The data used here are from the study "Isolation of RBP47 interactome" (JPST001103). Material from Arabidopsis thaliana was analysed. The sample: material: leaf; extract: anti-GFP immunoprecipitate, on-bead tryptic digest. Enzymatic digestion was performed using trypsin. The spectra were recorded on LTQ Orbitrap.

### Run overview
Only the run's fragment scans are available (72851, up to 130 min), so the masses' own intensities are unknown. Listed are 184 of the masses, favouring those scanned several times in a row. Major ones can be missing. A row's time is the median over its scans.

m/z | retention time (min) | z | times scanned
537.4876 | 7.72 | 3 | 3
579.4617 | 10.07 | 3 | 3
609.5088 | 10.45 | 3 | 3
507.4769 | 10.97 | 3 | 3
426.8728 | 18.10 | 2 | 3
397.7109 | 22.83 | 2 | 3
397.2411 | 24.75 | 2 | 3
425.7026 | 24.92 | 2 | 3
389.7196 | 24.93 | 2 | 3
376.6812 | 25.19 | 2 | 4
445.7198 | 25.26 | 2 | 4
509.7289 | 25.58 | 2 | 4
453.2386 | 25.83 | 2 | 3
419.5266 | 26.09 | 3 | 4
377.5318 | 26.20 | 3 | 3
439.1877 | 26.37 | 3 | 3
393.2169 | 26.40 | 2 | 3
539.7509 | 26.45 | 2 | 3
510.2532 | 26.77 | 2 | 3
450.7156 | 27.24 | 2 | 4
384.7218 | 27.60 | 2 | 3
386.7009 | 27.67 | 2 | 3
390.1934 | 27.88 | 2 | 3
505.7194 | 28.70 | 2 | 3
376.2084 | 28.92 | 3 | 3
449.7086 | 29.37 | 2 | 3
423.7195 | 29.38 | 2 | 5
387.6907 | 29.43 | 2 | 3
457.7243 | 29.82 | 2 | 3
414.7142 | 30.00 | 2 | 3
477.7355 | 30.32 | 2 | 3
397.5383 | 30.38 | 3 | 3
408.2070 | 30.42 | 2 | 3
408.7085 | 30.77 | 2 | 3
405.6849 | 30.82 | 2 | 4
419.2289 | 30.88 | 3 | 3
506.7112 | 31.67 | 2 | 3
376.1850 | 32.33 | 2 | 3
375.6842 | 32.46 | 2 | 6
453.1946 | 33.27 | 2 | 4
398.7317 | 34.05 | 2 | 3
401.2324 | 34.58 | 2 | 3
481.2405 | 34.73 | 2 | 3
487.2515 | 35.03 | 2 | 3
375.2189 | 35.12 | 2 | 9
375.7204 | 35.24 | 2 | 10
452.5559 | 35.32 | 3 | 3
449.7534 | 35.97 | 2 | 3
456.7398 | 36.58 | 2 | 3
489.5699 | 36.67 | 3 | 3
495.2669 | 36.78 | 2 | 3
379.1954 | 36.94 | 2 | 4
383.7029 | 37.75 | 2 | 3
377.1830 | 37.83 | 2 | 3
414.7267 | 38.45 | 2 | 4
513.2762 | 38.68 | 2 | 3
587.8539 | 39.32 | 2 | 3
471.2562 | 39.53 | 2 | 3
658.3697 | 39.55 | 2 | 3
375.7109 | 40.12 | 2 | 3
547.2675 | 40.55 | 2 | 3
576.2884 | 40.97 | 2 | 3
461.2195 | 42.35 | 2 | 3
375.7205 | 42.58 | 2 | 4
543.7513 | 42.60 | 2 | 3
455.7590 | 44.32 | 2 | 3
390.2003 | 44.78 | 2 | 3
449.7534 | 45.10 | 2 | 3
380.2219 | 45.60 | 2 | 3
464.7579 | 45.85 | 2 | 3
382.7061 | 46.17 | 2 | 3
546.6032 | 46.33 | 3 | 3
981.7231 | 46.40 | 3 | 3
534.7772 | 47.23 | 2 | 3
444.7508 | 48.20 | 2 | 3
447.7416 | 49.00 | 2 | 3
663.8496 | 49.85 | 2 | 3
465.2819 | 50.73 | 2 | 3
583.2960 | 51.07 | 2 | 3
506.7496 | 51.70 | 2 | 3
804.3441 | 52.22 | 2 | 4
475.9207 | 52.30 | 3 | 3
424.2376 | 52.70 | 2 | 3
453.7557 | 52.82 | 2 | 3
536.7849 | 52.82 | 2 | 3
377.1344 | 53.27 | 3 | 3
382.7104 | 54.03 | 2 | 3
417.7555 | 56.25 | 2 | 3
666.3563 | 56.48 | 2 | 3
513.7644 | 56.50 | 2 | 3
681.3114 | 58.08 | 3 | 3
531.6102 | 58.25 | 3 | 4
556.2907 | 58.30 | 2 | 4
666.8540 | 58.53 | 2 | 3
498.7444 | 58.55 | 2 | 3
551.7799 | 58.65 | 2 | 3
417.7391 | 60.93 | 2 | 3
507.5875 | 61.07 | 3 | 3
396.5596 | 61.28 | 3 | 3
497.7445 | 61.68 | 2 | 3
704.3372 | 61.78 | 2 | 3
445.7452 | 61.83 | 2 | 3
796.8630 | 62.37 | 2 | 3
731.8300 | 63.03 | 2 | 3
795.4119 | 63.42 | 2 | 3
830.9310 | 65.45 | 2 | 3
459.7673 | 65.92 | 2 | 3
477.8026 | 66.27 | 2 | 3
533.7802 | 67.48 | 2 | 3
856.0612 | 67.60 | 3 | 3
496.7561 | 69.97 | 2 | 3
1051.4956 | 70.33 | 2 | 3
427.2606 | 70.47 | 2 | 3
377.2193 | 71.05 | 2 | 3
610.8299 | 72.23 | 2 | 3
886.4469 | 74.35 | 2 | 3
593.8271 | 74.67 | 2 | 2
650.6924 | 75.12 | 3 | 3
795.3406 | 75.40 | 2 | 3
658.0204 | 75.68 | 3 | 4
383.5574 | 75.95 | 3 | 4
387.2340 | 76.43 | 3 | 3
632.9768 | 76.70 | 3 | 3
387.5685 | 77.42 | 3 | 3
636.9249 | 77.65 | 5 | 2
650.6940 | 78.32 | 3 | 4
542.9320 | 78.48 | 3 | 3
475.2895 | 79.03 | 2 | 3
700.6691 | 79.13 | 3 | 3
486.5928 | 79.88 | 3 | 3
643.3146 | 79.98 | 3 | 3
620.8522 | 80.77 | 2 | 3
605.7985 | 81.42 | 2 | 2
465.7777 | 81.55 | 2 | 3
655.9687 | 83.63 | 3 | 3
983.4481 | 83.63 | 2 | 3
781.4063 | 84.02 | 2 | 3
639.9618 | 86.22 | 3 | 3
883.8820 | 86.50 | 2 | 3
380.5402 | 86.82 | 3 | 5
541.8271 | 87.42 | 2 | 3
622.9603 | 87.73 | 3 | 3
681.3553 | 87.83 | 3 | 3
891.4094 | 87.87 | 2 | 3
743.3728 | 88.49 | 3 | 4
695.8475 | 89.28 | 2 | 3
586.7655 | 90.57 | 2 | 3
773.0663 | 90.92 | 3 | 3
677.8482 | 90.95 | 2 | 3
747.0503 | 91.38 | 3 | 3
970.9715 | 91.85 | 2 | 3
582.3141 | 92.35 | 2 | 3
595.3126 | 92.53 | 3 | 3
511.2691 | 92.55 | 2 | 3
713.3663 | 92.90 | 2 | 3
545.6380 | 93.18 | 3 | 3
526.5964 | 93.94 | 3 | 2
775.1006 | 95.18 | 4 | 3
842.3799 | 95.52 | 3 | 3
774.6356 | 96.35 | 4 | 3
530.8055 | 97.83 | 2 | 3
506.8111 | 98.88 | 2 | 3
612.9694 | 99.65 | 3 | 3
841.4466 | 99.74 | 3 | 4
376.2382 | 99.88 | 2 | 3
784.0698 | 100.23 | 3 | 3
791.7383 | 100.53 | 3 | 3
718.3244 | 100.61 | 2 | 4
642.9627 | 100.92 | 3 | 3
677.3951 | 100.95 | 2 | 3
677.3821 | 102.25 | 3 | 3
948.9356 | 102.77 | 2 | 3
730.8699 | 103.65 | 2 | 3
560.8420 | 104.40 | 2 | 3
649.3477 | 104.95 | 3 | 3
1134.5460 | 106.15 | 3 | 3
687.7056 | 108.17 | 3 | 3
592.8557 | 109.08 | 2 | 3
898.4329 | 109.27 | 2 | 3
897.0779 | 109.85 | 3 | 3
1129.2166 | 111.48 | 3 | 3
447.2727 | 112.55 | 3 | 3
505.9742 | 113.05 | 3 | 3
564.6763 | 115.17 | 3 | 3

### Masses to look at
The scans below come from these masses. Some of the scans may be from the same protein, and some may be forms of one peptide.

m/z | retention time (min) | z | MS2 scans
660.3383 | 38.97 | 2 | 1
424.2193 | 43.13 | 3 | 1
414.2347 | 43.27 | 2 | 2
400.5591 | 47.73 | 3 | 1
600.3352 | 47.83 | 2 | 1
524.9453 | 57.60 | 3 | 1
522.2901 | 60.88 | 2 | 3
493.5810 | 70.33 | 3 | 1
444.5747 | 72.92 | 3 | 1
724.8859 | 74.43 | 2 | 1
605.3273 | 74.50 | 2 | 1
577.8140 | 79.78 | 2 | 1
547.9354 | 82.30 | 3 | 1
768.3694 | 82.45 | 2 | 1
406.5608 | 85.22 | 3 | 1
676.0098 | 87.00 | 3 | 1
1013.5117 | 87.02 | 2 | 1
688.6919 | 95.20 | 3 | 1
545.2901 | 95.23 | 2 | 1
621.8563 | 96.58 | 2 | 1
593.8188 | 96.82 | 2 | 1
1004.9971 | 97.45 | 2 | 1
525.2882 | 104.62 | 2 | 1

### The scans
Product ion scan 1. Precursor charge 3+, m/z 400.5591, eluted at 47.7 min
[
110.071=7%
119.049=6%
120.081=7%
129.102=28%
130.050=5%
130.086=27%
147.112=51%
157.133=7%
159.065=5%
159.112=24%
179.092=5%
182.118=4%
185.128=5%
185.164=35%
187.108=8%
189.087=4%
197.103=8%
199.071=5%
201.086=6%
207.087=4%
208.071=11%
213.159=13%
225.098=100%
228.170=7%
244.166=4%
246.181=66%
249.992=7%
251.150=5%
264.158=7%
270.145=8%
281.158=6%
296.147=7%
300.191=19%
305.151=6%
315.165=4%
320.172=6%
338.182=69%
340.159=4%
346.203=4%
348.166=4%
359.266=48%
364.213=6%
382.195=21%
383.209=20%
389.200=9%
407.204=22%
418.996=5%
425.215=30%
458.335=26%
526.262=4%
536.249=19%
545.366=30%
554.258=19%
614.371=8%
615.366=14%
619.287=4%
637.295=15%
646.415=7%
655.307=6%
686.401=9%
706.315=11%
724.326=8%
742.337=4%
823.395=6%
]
Best hit: SHISETSVIVK
Match probability: 0.99
Ion assignments: 147.112 (y1+) | 246.181 (y2+) | 359.266 (y3+) | 458.335 (y4+) | 545.366 (y5+) | 646.415 (y6+) | 225.098 (b2+) | 338.182 (b3+) | 425.215 (b4+) | 554.258 (b5+) | 655.307 (b6+) | 742.337 (b7+) | 129.102 (y1-H2O+) | 130.086 (y1-NH3+) | 228.170 (y2-H2O+) | 207.087 (b2-H2O+) | 320.172 (b3-H2O+) | 407.204 (b4-H2O+) | 536.249 (b5-H2O+) | 637.295 (b6-H2O+) | 724.326 (b7-H2O+) | 823.395 (b8-H2O+) | 197.103 (a2+) | 526.262 (a5+) | 159.112 (int. SV-CO) | 185.164 (int. VI-CO) | 187.108 (int. SV) | 189.087 (int. TS) | 213.159 (int. VI) | 251.150 (int. HI) | 300.191 (int. SVI) | 110.071 (Imm-H)

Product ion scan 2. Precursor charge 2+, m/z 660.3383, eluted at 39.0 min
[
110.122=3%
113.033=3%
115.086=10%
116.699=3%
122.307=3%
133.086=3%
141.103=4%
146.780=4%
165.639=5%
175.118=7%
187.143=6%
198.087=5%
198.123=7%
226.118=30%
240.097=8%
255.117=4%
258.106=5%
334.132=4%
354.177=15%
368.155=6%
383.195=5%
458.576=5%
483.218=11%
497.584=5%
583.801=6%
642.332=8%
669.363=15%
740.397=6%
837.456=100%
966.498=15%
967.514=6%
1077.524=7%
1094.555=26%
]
Best hit: PQQEPAPSNPVR
Match probability: 0.99
From: Phototropin-1 (PHOT1, O48963)
Ion assignments: 175.118 (y1+) | 669.363 (y6+) | 740.397 (y7+) | 837.456 (y8+) | 966.498 (y9+) | 1094.555 (y10+) | 226.118 (b2+) | 354.177 (b3+) | 483.218 (b4+) | 1077.524 (y10-NH3+) | 198.123 (a2+) | 240.097 (int. QE-H2O) | 258.106 (int. QE)

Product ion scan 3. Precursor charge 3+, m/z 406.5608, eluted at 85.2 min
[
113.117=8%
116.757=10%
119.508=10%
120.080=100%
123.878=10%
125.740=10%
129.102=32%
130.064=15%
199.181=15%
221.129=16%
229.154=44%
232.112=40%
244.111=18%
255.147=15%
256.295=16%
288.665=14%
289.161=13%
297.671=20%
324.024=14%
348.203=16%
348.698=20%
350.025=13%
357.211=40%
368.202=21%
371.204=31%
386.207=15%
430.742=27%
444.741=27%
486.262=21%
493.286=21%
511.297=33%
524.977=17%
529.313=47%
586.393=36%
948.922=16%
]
Best hit: KGVAHTFFTPL
Match probability: 0.99
From: DEAD-box ATP-dependent RNA helicase 5 (RH5, Q9C551)
Ion assignments: 229.154 (y2+) | 493.286 (b5+) | 297.671 (b6++) | 371.204 (b7++) | 444.741 (b8++) | 288.665 (b6-H2O++) | 486.262 (b9-H2O++) | 120.080 (Imm-F)

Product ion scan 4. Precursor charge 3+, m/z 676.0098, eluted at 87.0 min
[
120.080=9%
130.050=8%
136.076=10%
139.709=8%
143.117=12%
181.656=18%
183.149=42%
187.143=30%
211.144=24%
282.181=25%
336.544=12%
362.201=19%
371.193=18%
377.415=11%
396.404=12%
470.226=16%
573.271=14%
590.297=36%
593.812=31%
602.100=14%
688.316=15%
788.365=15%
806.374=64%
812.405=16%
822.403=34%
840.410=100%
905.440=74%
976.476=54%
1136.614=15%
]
Best hit: QELPVSGEPLAVESPMTNK
Match probability: 0.90
From: DEAD-box ATP-dependent RNA helicase 5 (RH5, Q9C551)
Ion assignments: 362.201 (y3+) | 590.297 (y5+) | 806.374 (y7+) | 905.440 (y8+) | 976.476 (y9+) | 593.812 (y11++) | 371.193 (b3+) | 840.410 (b8+) | 573.271 (y5-NH3+) | 788.365 (y7-H2O+) | 822.403 (b8-H2O+) | 183.149 (int. LP-CO) | 211.144 (int. LP) | 282.181 (int. PLA) | 470.226 (int. PVSGE)

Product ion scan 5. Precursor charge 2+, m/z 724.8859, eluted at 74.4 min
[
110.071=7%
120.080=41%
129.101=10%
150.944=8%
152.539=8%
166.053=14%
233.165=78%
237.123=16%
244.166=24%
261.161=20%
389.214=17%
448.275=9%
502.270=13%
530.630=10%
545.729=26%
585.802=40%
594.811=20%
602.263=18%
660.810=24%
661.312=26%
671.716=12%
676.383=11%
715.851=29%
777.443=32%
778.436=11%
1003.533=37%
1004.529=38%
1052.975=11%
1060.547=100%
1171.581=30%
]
Best hit: FLQGPETDLTTVK
Match probability: 0.99
From: Phototropin-1 (PHOT1, O48963)
Ion assignments: 448.275 (y4+) | 676.383 (y6+) | 777.443 (y7+) | 1003.533 (y9+) | 502.270 (y9++) | 1060.547 (y10+) | 594.811 (y11++) | 261.161 (b2+) | 389.214 (b3+) | 129.101 (y1-H2O+) | 1171.581 (y11-NH3+) | 585.802 (y11-H2O++) | 233.165 (a2+) | 120.080 (Imm-F) | 1004.529 (y9+ iso1)

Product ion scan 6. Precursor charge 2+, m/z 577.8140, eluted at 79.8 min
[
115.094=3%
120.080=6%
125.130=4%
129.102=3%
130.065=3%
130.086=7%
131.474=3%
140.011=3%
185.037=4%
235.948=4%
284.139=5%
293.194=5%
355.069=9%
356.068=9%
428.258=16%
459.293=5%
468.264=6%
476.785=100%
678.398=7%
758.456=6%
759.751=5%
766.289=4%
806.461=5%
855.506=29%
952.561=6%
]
Best hit: DSPPWIAIQK
Match probability: 0.90
From: Phototropin-1 (PHOT1, O48963)
Ion assignments: 459.293 (y4+) | 758.456 (y6+) | 855.506 (y7+) | 428.258 (y7++) | 952.561 (y8+) | 476.785 (y8++) | 129.102 (y1-H2O+) | 130.086 (y1-NH3+) | 284.139 (int. PW) | 468.264 (int. PWIA) | 678.398 (int. PPWIAI)

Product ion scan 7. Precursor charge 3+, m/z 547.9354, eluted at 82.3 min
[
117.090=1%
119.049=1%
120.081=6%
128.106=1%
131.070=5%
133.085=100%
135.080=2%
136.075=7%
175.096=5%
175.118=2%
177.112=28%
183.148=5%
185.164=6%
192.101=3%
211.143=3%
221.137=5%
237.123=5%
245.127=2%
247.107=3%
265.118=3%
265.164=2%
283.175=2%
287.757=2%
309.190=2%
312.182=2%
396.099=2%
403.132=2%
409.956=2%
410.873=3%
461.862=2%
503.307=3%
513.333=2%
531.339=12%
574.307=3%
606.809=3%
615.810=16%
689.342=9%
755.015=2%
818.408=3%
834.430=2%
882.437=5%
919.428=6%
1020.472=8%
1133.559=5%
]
Best hit: YTFPLTTEDYVHR
Match probability: 0.99
From: DEAD-box ATP-dependent RNA helicase 5 (RH5, Q9C551)
Ion assignments: 175.118 (y1+) | 312.182 (y2+) | 574.307 (y4+) | 689.342 (y5+) | 919.428 (y7+) | 1020.472 (y8+) | 1133.559 (y9+) | 615.810 (y10++) | 410.873 (y10+++) | 265.118 (b2+) | 606.809 (y10-H2O++) | 247.107 (b2-H2O+) | 237.123 (a2+) | 120.081 (Imm-F) | 136.075 (Imm-Y)

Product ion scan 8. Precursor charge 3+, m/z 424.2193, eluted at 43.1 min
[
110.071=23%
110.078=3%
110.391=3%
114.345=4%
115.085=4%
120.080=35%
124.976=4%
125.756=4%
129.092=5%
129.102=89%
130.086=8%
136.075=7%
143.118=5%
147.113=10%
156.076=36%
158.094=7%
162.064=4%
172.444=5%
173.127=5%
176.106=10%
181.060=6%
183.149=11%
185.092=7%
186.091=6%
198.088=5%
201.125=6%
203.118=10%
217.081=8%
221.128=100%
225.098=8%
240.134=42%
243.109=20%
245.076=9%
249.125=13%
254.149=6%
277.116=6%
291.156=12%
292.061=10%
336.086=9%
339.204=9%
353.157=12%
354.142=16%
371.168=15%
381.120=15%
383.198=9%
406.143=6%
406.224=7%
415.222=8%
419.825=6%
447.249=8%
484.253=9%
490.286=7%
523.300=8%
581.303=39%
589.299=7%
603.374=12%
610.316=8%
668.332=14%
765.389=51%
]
Best hit: TFEKPSPIQSH
Match probability: 0.99
From: DEAD-box ATP-dependent RNA helicase 5 (RH5, Q9C551)
Ion assignments: 156.076 (y1+) | 243.109 (y2+) | 371.168 (y3+) | 186.091 (y3++) | 484.253 (y4+) | 581.303 (y5+) | 291.156 (y5++) | 668.332 (y6+) | 765.389 (y7+) | 383.198 (y7++) | 447.249 (y8++) | 249.125 (b2+) | 225.098 (y2-H2O+) | 353.157 (y3-H2O+) | 354.142 (y3-NH3+) | 221.128 (a2+) | 185.092 (int. PS) | 339.204 (int. PIQ) | 610.316 (int. PSPIQS) | 110.071 (Imm-H) | 120.080 (Imm-F)

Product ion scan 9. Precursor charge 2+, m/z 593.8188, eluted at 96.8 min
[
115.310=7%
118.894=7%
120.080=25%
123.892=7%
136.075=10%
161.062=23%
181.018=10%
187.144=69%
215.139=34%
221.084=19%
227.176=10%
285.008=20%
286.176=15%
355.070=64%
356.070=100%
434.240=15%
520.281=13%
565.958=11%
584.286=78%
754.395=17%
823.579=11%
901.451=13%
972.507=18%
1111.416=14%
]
Best hit: TLAFGIPAIM[Oxidation]H
Match probability: 0.80
From: DEAD-box ATP-dependent RNA helicase 5 (RH5, Q9C551), if the peptide is right
Ion assignments: 584.286 (y5+) | 754.395 (y7+) | 901.451 (y8+) | 972.507 (y9+) | 215.139 (b2+) | 286.176 (b3+) | 187.144 (a2+) | 120.080 (Imm-F)

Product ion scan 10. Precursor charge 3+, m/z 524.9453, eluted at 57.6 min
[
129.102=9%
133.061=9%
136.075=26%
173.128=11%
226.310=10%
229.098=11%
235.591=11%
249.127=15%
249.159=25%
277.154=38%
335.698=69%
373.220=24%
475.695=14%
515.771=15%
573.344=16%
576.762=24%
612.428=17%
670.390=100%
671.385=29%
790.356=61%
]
Best hit: KAEASSSEIPSIPTR
Match probability: 0.90
From: Protein HEAT STRESS TOLERANT DWD 1 (HTD1, Q9ZUN8)
Ion assignments: 373.220 (y3+) | 573.344 (y5+) | 670.390 (y6+) | 335.698 (y6++) | 790.356 (b8+)

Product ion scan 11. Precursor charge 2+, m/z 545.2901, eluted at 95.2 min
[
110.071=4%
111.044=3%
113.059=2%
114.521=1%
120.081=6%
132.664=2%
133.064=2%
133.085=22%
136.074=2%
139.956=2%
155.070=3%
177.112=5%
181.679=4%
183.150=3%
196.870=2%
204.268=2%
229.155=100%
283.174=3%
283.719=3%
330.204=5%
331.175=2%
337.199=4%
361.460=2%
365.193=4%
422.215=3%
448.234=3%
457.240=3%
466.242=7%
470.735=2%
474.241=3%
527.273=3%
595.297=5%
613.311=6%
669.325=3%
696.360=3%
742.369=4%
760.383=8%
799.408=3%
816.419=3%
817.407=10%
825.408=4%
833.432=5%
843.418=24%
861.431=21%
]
Best hit: GVAHTFFTPL
Match probability: 0.99
From: DEAD-box ATP-dependent RNA helicase 5 (RH5, Q9C551)
Ion assignments: 229.155 (y2+) | 330.204 (y3+) | 365.193 (b4+) | 466.242 (b5+) | 613.311 (b6+) | 760.383 (b7+) | 861.431 (b8+) | 448.234 (b5-H2O+) | 595.297 (b6-H2O+) | 742.369 (b7-H2O+) | 843.418 (b8-H2O+) | 422.215 (b8-H2O++) | 470.735 (b9-H2O++) | 337.199 (a4+) | 833.432 (a8+) | 110.071 (Imm-H) | 120.081 (Imm-F)

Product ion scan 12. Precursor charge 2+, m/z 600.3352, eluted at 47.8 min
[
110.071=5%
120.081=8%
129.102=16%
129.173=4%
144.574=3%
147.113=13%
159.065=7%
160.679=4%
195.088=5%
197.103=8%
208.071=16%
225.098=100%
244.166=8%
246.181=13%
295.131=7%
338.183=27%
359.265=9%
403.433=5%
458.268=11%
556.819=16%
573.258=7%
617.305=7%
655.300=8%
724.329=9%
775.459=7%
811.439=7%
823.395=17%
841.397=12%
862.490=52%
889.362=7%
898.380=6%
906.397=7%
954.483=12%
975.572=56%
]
Same neutral mass as scan 1, at another charge and at about the same time. Recurring here: scan 1's b2+, b3+, b6+, y1+, y2+ and y3+.
Best hit: SHISETSVIVK
Match probability: 0.99
Ion assignments: 147.113 (y1+) | 246.181 (y2+) | 359.265 (y3+) | 775.459 (y7+) | 862.490 (y8+) | 975.572 (y9+) | 556.819 (y10++) | 225.098 (b2+) | 338.183 (b3+) | 655.300 (b6+) | 841.397 (b8+) | 954.483 (b9+) | 129.102 (y1-H2O+) | 724.329 (b7-H2O+) | 823.395 (b8-H2O+) | 197.103 (a2+) | 110.071 (Imm-H)

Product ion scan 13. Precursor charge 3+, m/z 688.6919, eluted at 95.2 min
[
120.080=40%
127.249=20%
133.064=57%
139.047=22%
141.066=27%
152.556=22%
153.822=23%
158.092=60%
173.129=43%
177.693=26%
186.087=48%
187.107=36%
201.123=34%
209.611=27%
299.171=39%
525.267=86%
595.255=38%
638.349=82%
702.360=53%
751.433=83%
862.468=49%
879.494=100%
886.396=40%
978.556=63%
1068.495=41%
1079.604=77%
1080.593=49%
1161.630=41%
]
Best hit: NAIDNQTEVTVQLINYTK
Match probability: 0.99
From: Phototropin-1 (PHOT1, O48963)
Ion assignments: 525.267 (y4+) | 638.349 (y5+) | 751.433 (y6+) | 879.494 (y7+) | 978.556 (y8+) | 1079.604 (y9+) | 186.087 (b2+) | 299.171 (b3+) | 886.396 (b8+) | 862.468 (y7-NH3+) | 1068.495 (b10-H2O+) | 158.092 (a2+) | 173.129 (int. VT-CO) | 201.123 (int. VT)

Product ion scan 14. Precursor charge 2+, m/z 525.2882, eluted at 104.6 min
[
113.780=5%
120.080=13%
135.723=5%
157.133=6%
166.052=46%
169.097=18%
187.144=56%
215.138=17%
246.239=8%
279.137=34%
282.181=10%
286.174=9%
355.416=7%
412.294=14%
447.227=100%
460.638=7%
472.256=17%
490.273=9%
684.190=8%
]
Best hit: TLAFGIPAIM[Oxidation]
Match probability: 0.99
From: DEAD-box ATP-dependent RNA helicase 5 (RH5, Q9C551)
Ion assignments: 166.052 (y1+) | 279.137 (y2+) | 447.227 (y4+) | 215.138 (b2+) | 286.174 (b3+) | 490.273 (b5+) | 472.256 (b5-H2O+) | 187.144 (a2+) | 169.097 (int. PA) | 282.181 (int. IPA) | 120.080 (Imm-F)

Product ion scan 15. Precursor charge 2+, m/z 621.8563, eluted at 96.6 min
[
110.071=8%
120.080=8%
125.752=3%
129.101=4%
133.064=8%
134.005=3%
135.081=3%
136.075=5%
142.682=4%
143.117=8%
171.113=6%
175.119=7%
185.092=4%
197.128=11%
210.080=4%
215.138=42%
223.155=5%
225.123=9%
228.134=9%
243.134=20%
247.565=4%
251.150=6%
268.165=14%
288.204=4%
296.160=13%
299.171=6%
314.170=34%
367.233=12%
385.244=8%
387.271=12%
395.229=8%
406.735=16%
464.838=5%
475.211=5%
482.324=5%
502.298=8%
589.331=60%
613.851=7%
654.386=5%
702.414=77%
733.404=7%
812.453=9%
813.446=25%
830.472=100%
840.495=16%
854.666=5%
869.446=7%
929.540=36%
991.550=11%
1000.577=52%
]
Best hit: ELAVQISDVLR
Match probability: 0.99
From: DEAD-box ATP-dependent RNA helicase 5 (RH5, Q9C551)
Ion assignments: 175.119 (y1+) | 288.204 (y2+) | 387.271 (y3+) | 502.298 (y4+) | 589.331 (y5+) | 702.414 (y6+) | 830.472 (y7+) | 929.540 (y8+) | 1000.577 (y9+) | 243.134 (b2+) | 314.170 (b3+) | 654.386 (b6+) | 813.446 (y7-NH3+) | 406.735 (y7-H2O++) | 225.123 (b2-H2O+) | 296.160 (b3-H2O+) | 395.229 (b4-H2O+) | 215.138 (a2+) | 143.117 (int. AV-CO) | 171.113 (int. AV) | 228.134 (int. VQ) | 299.171 (int. AVQ)

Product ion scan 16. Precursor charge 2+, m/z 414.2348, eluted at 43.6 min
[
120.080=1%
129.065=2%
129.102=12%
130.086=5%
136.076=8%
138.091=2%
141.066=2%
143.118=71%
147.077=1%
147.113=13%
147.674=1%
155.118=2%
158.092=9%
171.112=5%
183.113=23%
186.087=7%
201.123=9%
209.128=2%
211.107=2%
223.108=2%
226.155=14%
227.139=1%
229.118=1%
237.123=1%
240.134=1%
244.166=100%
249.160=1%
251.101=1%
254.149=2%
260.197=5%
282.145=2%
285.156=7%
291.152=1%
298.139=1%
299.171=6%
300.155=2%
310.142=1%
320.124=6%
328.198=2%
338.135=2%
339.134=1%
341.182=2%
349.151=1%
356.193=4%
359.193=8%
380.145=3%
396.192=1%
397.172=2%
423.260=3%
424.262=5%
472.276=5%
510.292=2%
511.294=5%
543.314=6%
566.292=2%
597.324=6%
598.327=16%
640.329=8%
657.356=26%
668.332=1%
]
Best hit: GINAIDPK
Match probability: 0.99
From: Large ribosomal subunit protein uL30y (RPL7B, P60040) (or a close relative)
Ion assignments: 147.113 (y1+) | 244.166 (y2+) | 359.193 (y3+) | 472.276 (y4+) | 543.314 (y5+) | 657.356 (y6+) | 171.112 (b2+) | 285.156 (b3+) | 356.193 (b4+) | 129.102 (y1-H2O+) | 130.086 (y1-NH3+) | 226.155 (y2-H2O+) | 227.139 (y2-NH3+) | 341.182 (y3-H2O+) | 640.329 (y6-NH3+) | 566.292 (b6-H2O+) | 143.118 (a2+) | 328.198 (a4+) | 158.092 (int. NA-CO) | 186.087 (int. NA) | 201.123 (int. ID-CO) | 229.118 (int. ID) | 299.171 (int. INA) | 300.155 (int. AID)

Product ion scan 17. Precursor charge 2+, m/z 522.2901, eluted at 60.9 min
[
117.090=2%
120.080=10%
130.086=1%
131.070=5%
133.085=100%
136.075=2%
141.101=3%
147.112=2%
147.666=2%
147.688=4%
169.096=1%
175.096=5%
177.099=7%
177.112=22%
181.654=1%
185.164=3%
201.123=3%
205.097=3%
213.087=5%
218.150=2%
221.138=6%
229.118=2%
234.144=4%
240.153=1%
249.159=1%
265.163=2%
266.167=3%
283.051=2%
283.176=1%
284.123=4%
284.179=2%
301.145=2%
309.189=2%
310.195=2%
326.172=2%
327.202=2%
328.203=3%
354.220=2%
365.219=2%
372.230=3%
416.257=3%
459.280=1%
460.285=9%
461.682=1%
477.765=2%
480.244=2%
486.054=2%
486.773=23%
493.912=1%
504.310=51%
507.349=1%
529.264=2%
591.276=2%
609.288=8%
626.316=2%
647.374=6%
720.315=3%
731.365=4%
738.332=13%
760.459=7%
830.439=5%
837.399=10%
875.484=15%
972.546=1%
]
Best hit: APDLSNVISK
Match probability: 0.99
From: Nascent polypeptide-associated complex subunit alpha-like protein 1 (At3g12390, Q9LHG9)
Ion assignments: 147.112 (y1+) | 234.144 (y2+) | 647.374 (y6+) | 760.459 (y7+) | 875.484 (y8+) | 972.546 (y9+) | 486.773 (y9++) | 169.096 (b2+) | 284.123 (b3+) | 130.086 (y1-NH3+) | 477.765 (y9-H2O++) | 141.101 (a2+)
Apparently also in the isolation window: GFVEEDFAK, charge 2, m/z 521.25; its peaks: 205.097 (b2+) | 218.150 (y2+) | 365.219 (y3+) | 480.244 (y4+) | 609.288 (y5+) | 738.332 (y6+) | 837.399 (y7+)

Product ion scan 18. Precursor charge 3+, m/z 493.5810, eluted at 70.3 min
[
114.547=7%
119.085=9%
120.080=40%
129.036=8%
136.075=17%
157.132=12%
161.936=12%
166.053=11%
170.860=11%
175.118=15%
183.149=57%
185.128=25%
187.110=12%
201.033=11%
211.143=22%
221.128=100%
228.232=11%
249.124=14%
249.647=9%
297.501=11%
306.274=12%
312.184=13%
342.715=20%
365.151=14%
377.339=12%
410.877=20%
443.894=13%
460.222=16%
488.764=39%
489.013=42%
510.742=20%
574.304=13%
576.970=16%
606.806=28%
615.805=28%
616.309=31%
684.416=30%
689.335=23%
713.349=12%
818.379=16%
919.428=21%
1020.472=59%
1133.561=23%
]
Compared with scan 7, the neutral mass is about 163.06 Da lighter. The peaks in common include that scan's y2+, y4+, y5+, y7+, y8+, y9+, y10++ and y10+++.
Best hit: TFPLTTEDYVHR
Match probability: 0.99
From: DEAD-box ATP-dependent RNA helicase 5 (RH5, Q9C551)
Ion assignments: 175.118 (y1+) | 312.184 (y2+) | 574.304 (y4+) | 689.335 (y5+) | 818.379 (y6+) | 919.428 (y7+) | 460.222 (y7++) | 1020.472 (y8+) | 510.742 (y8++) | 1133.561 (y9+) | 615.805 (y10++) | 410.877 (y10+++) | 249.124 (b2+) | 606.806 (y10-H2O++) | 221.128 (a2+) | 183.149 (int. PL-CO) | 211.143 (int. PL) | 120.080 (Imm-F) | 136.075 (Imm-Y) | 616.309 (y10++ iso1)

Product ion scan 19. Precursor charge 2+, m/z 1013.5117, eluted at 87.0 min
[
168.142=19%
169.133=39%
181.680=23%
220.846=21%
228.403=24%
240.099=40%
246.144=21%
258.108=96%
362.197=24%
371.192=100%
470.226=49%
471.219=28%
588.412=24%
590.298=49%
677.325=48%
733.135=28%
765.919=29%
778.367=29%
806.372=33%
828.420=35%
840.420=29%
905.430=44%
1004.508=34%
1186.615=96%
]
Same neutral mass as scan 4, in a different charge state and at about the same time. The peaks in common include scan 4's b3+, b8+, y3+, y5+, y7+ and y8+.
Best hit: QELPVSGEPLAVESPMTNK
Match probability: 0.90
From: DEAD-box ATP-dependent RNA helicase 5 (RH5, Q9C551)
Ion assignments: 362.197 (y3+) | 590.298 (y5+) | 677.325 (y6+) | 806.372 (y7+) | 905.430 (y8+) | 1186.615 (y11+) | 828.420 (y16++) | 258.108 (b2+) | 371.192 (b3+) | 840.420 (b8+) | 240.099 (b2-H2O+) | 1004.508 (precursor-H2O++) | 470.226 (int. PVSGE)

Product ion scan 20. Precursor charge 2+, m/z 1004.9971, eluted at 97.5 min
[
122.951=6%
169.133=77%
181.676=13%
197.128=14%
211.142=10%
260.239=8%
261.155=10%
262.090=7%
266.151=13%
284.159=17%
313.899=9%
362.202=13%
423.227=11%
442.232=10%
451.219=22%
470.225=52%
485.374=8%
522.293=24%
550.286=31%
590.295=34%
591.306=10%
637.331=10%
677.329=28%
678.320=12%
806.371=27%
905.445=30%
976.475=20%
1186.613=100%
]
Relative to scan 4, this peptide measures about 17.03 Da lighter. Recurring here: that scan's y3+, y5+, y7+, y8+ and y9+.
Best hit: [Gln->pyro-Glu]-QELPVSGEPLAVESPMTNK
Match probability: 0.98
From: DEAD-box ATP-dependent RNA helicase 5 (RH5, Q9C551)
Ion assignments: 261.155 (y2+) | 362.202 (y3+) | 590.295 (y5+) | 677.329 (y6+) | 806.371 (y7+) | 905.445 (y8+) | 976.475 (y9+) | 1186.613 (y11+) | 451.219 (b4+) | 550.286 (b5+) | 423.227 (a4+) | 522.293 (a5+) | 169.133 (int. PV-CO) | 197.128 (int. PV) | 211.142 (int. LP) | 266.151 (int. PVS-H2O) | 284.159 (int. PVS) | 470.225 (int. PVSGE)

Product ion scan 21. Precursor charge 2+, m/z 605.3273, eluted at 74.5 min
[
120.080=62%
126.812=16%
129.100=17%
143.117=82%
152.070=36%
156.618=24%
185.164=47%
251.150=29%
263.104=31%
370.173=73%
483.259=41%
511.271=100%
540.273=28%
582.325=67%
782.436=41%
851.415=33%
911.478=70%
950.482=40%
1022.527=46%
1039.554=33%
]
Best hit: AVQESLVLHVD
Match probability: 0.99
From: Serine/arginine-rich splicing factor SR45 (SR45, Q9SEE9)
Ion assignments: 370.173 (y3+) | 483.259 (y4+) | 582.325 (y5+) | 782.436 (y7+) | 911.478 (y8+) | 1039.554 (y9+) | 1022.527 (y9-NH3+) | 511.271 (y9-H2O++) | 143.117 (a2+) | 251.150 (int. LH)

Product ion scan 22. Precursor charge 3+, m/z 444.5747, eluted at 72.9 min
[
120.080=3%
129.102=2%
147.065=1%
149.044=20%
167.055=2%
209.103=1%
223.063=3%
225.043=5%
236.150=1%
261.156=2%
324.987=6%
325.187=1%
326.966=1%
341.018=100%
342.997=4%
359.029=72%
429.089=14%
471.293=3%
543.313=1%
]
Best hit: GVAHTFFTPLNK
Match probability: 0.60
From: DEAD-box ATP-dependent RNA helicase 5 (RH5, Q9C551), if the peptide is right
Ion assignments: 261.156 (y2+) | 471.293 (y4+) | 236.150 (y4++) | 129.102 (a2+) | 120.080 (Imm-F)

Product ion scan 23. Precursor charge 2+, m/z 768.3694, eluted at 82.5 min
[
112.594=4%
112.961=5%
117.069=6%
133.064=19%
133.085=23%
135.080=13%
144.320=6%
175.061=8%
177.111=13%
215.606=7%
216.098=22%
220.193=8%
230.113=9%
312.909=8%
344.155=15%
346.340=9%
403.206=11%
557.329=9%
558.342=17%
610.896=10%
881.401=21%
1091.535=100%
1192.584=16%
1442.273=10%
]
Best hit: SQQTPIFMAEPMR
Match probability: 0.90
From: Phototropin-1 (PHOT1, O48963)
Ion assignments: 403.206 (y3+) | 881.401 (y7+) | 1091.535 (y9+) | 1192.584 (y10+) | 216.098 (b2+) | 344.155 (b3+) | 230.113 (int. QT)

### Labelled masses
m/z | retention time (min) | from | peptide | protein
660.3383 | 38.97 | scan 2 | PQQEPAPSNPVR | PHOT1
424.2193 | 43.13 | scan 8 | TFEKPSPIQSH | RH5
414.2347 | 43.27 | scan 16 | GINAIDPK | RPL7B (or a close relative)
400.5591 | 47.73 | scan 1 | SHISETSVIVK | -
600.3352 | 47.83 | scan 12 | SHISETSVIVK | -
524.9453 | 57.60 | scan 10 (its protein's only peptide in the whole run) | KAEASSSEIPSIPTR | HTD1 (rests on one peptide)
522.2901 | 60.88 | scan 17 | APDLSNVISK | At3g12390
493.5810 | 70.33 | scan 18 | TFPLTTEDYVHR | RH5
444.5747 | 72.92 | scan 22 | GVAHTFFTPLNK (uncertain) | RH5, if the peptide is right
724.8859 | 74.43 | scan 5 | FLQGPETDLTTVK | PHOT1
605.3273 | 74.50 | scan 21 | AVQESLVLHVD | SR45
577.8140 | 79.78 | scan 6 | DSPPWIAIQK | PHOT1
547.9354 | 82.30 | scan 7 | YTFPLTTEDYVHR | RH5
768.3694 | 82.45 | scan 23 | SQQTPIFMAEPMR | PHOT1
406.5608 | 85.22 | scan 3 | KGVAHTFFTPL | RH5
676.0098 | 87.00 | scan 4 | QELPVSGEPLAVESPMTNK | RH5
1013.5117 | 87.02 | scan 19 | QELPVSGEPLAVESPMTNK | RH5
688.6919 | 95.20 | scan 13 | NAIDNQTEVTVQLINYTK | PHOT1
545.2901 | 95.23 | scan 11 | GVAHTFFTPL | RH5
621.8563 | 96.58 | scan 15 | ELAVQISDVLR | RH5
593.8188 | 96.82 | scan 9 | TLAFGIPAIM[Oxidation]H (uncertain) | RH5, if the peptide is right
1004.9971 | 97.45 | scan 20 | [Gln->pyro-Glu]-QELPVSGEPLAVESPMTNK | RH5
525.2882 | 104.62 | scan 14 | TLAFGIPAIM[Oxidation] | RH5

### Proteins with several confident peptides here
- Scans 2, 5, 6, 13 and 23: 5 peptides of Phototropin-1 (PHOT1, O48963). These scans cover residues 63-74, 514-526, 530-547, 641-650 and 835-847 of its 996 residues.
- Scans 3, 4, 7, 8, 11, 14, 15, 18, 19 and 20: 8 peptides of DEAD-box ATP-dependent RNA helicase 5 (RH5, Q9C551). These scans cover residues 6-24, 133-143, 165-174, 202-212, 441-453 and 463-473 of its 537 residues. Scans 9 and 22 may belong here too.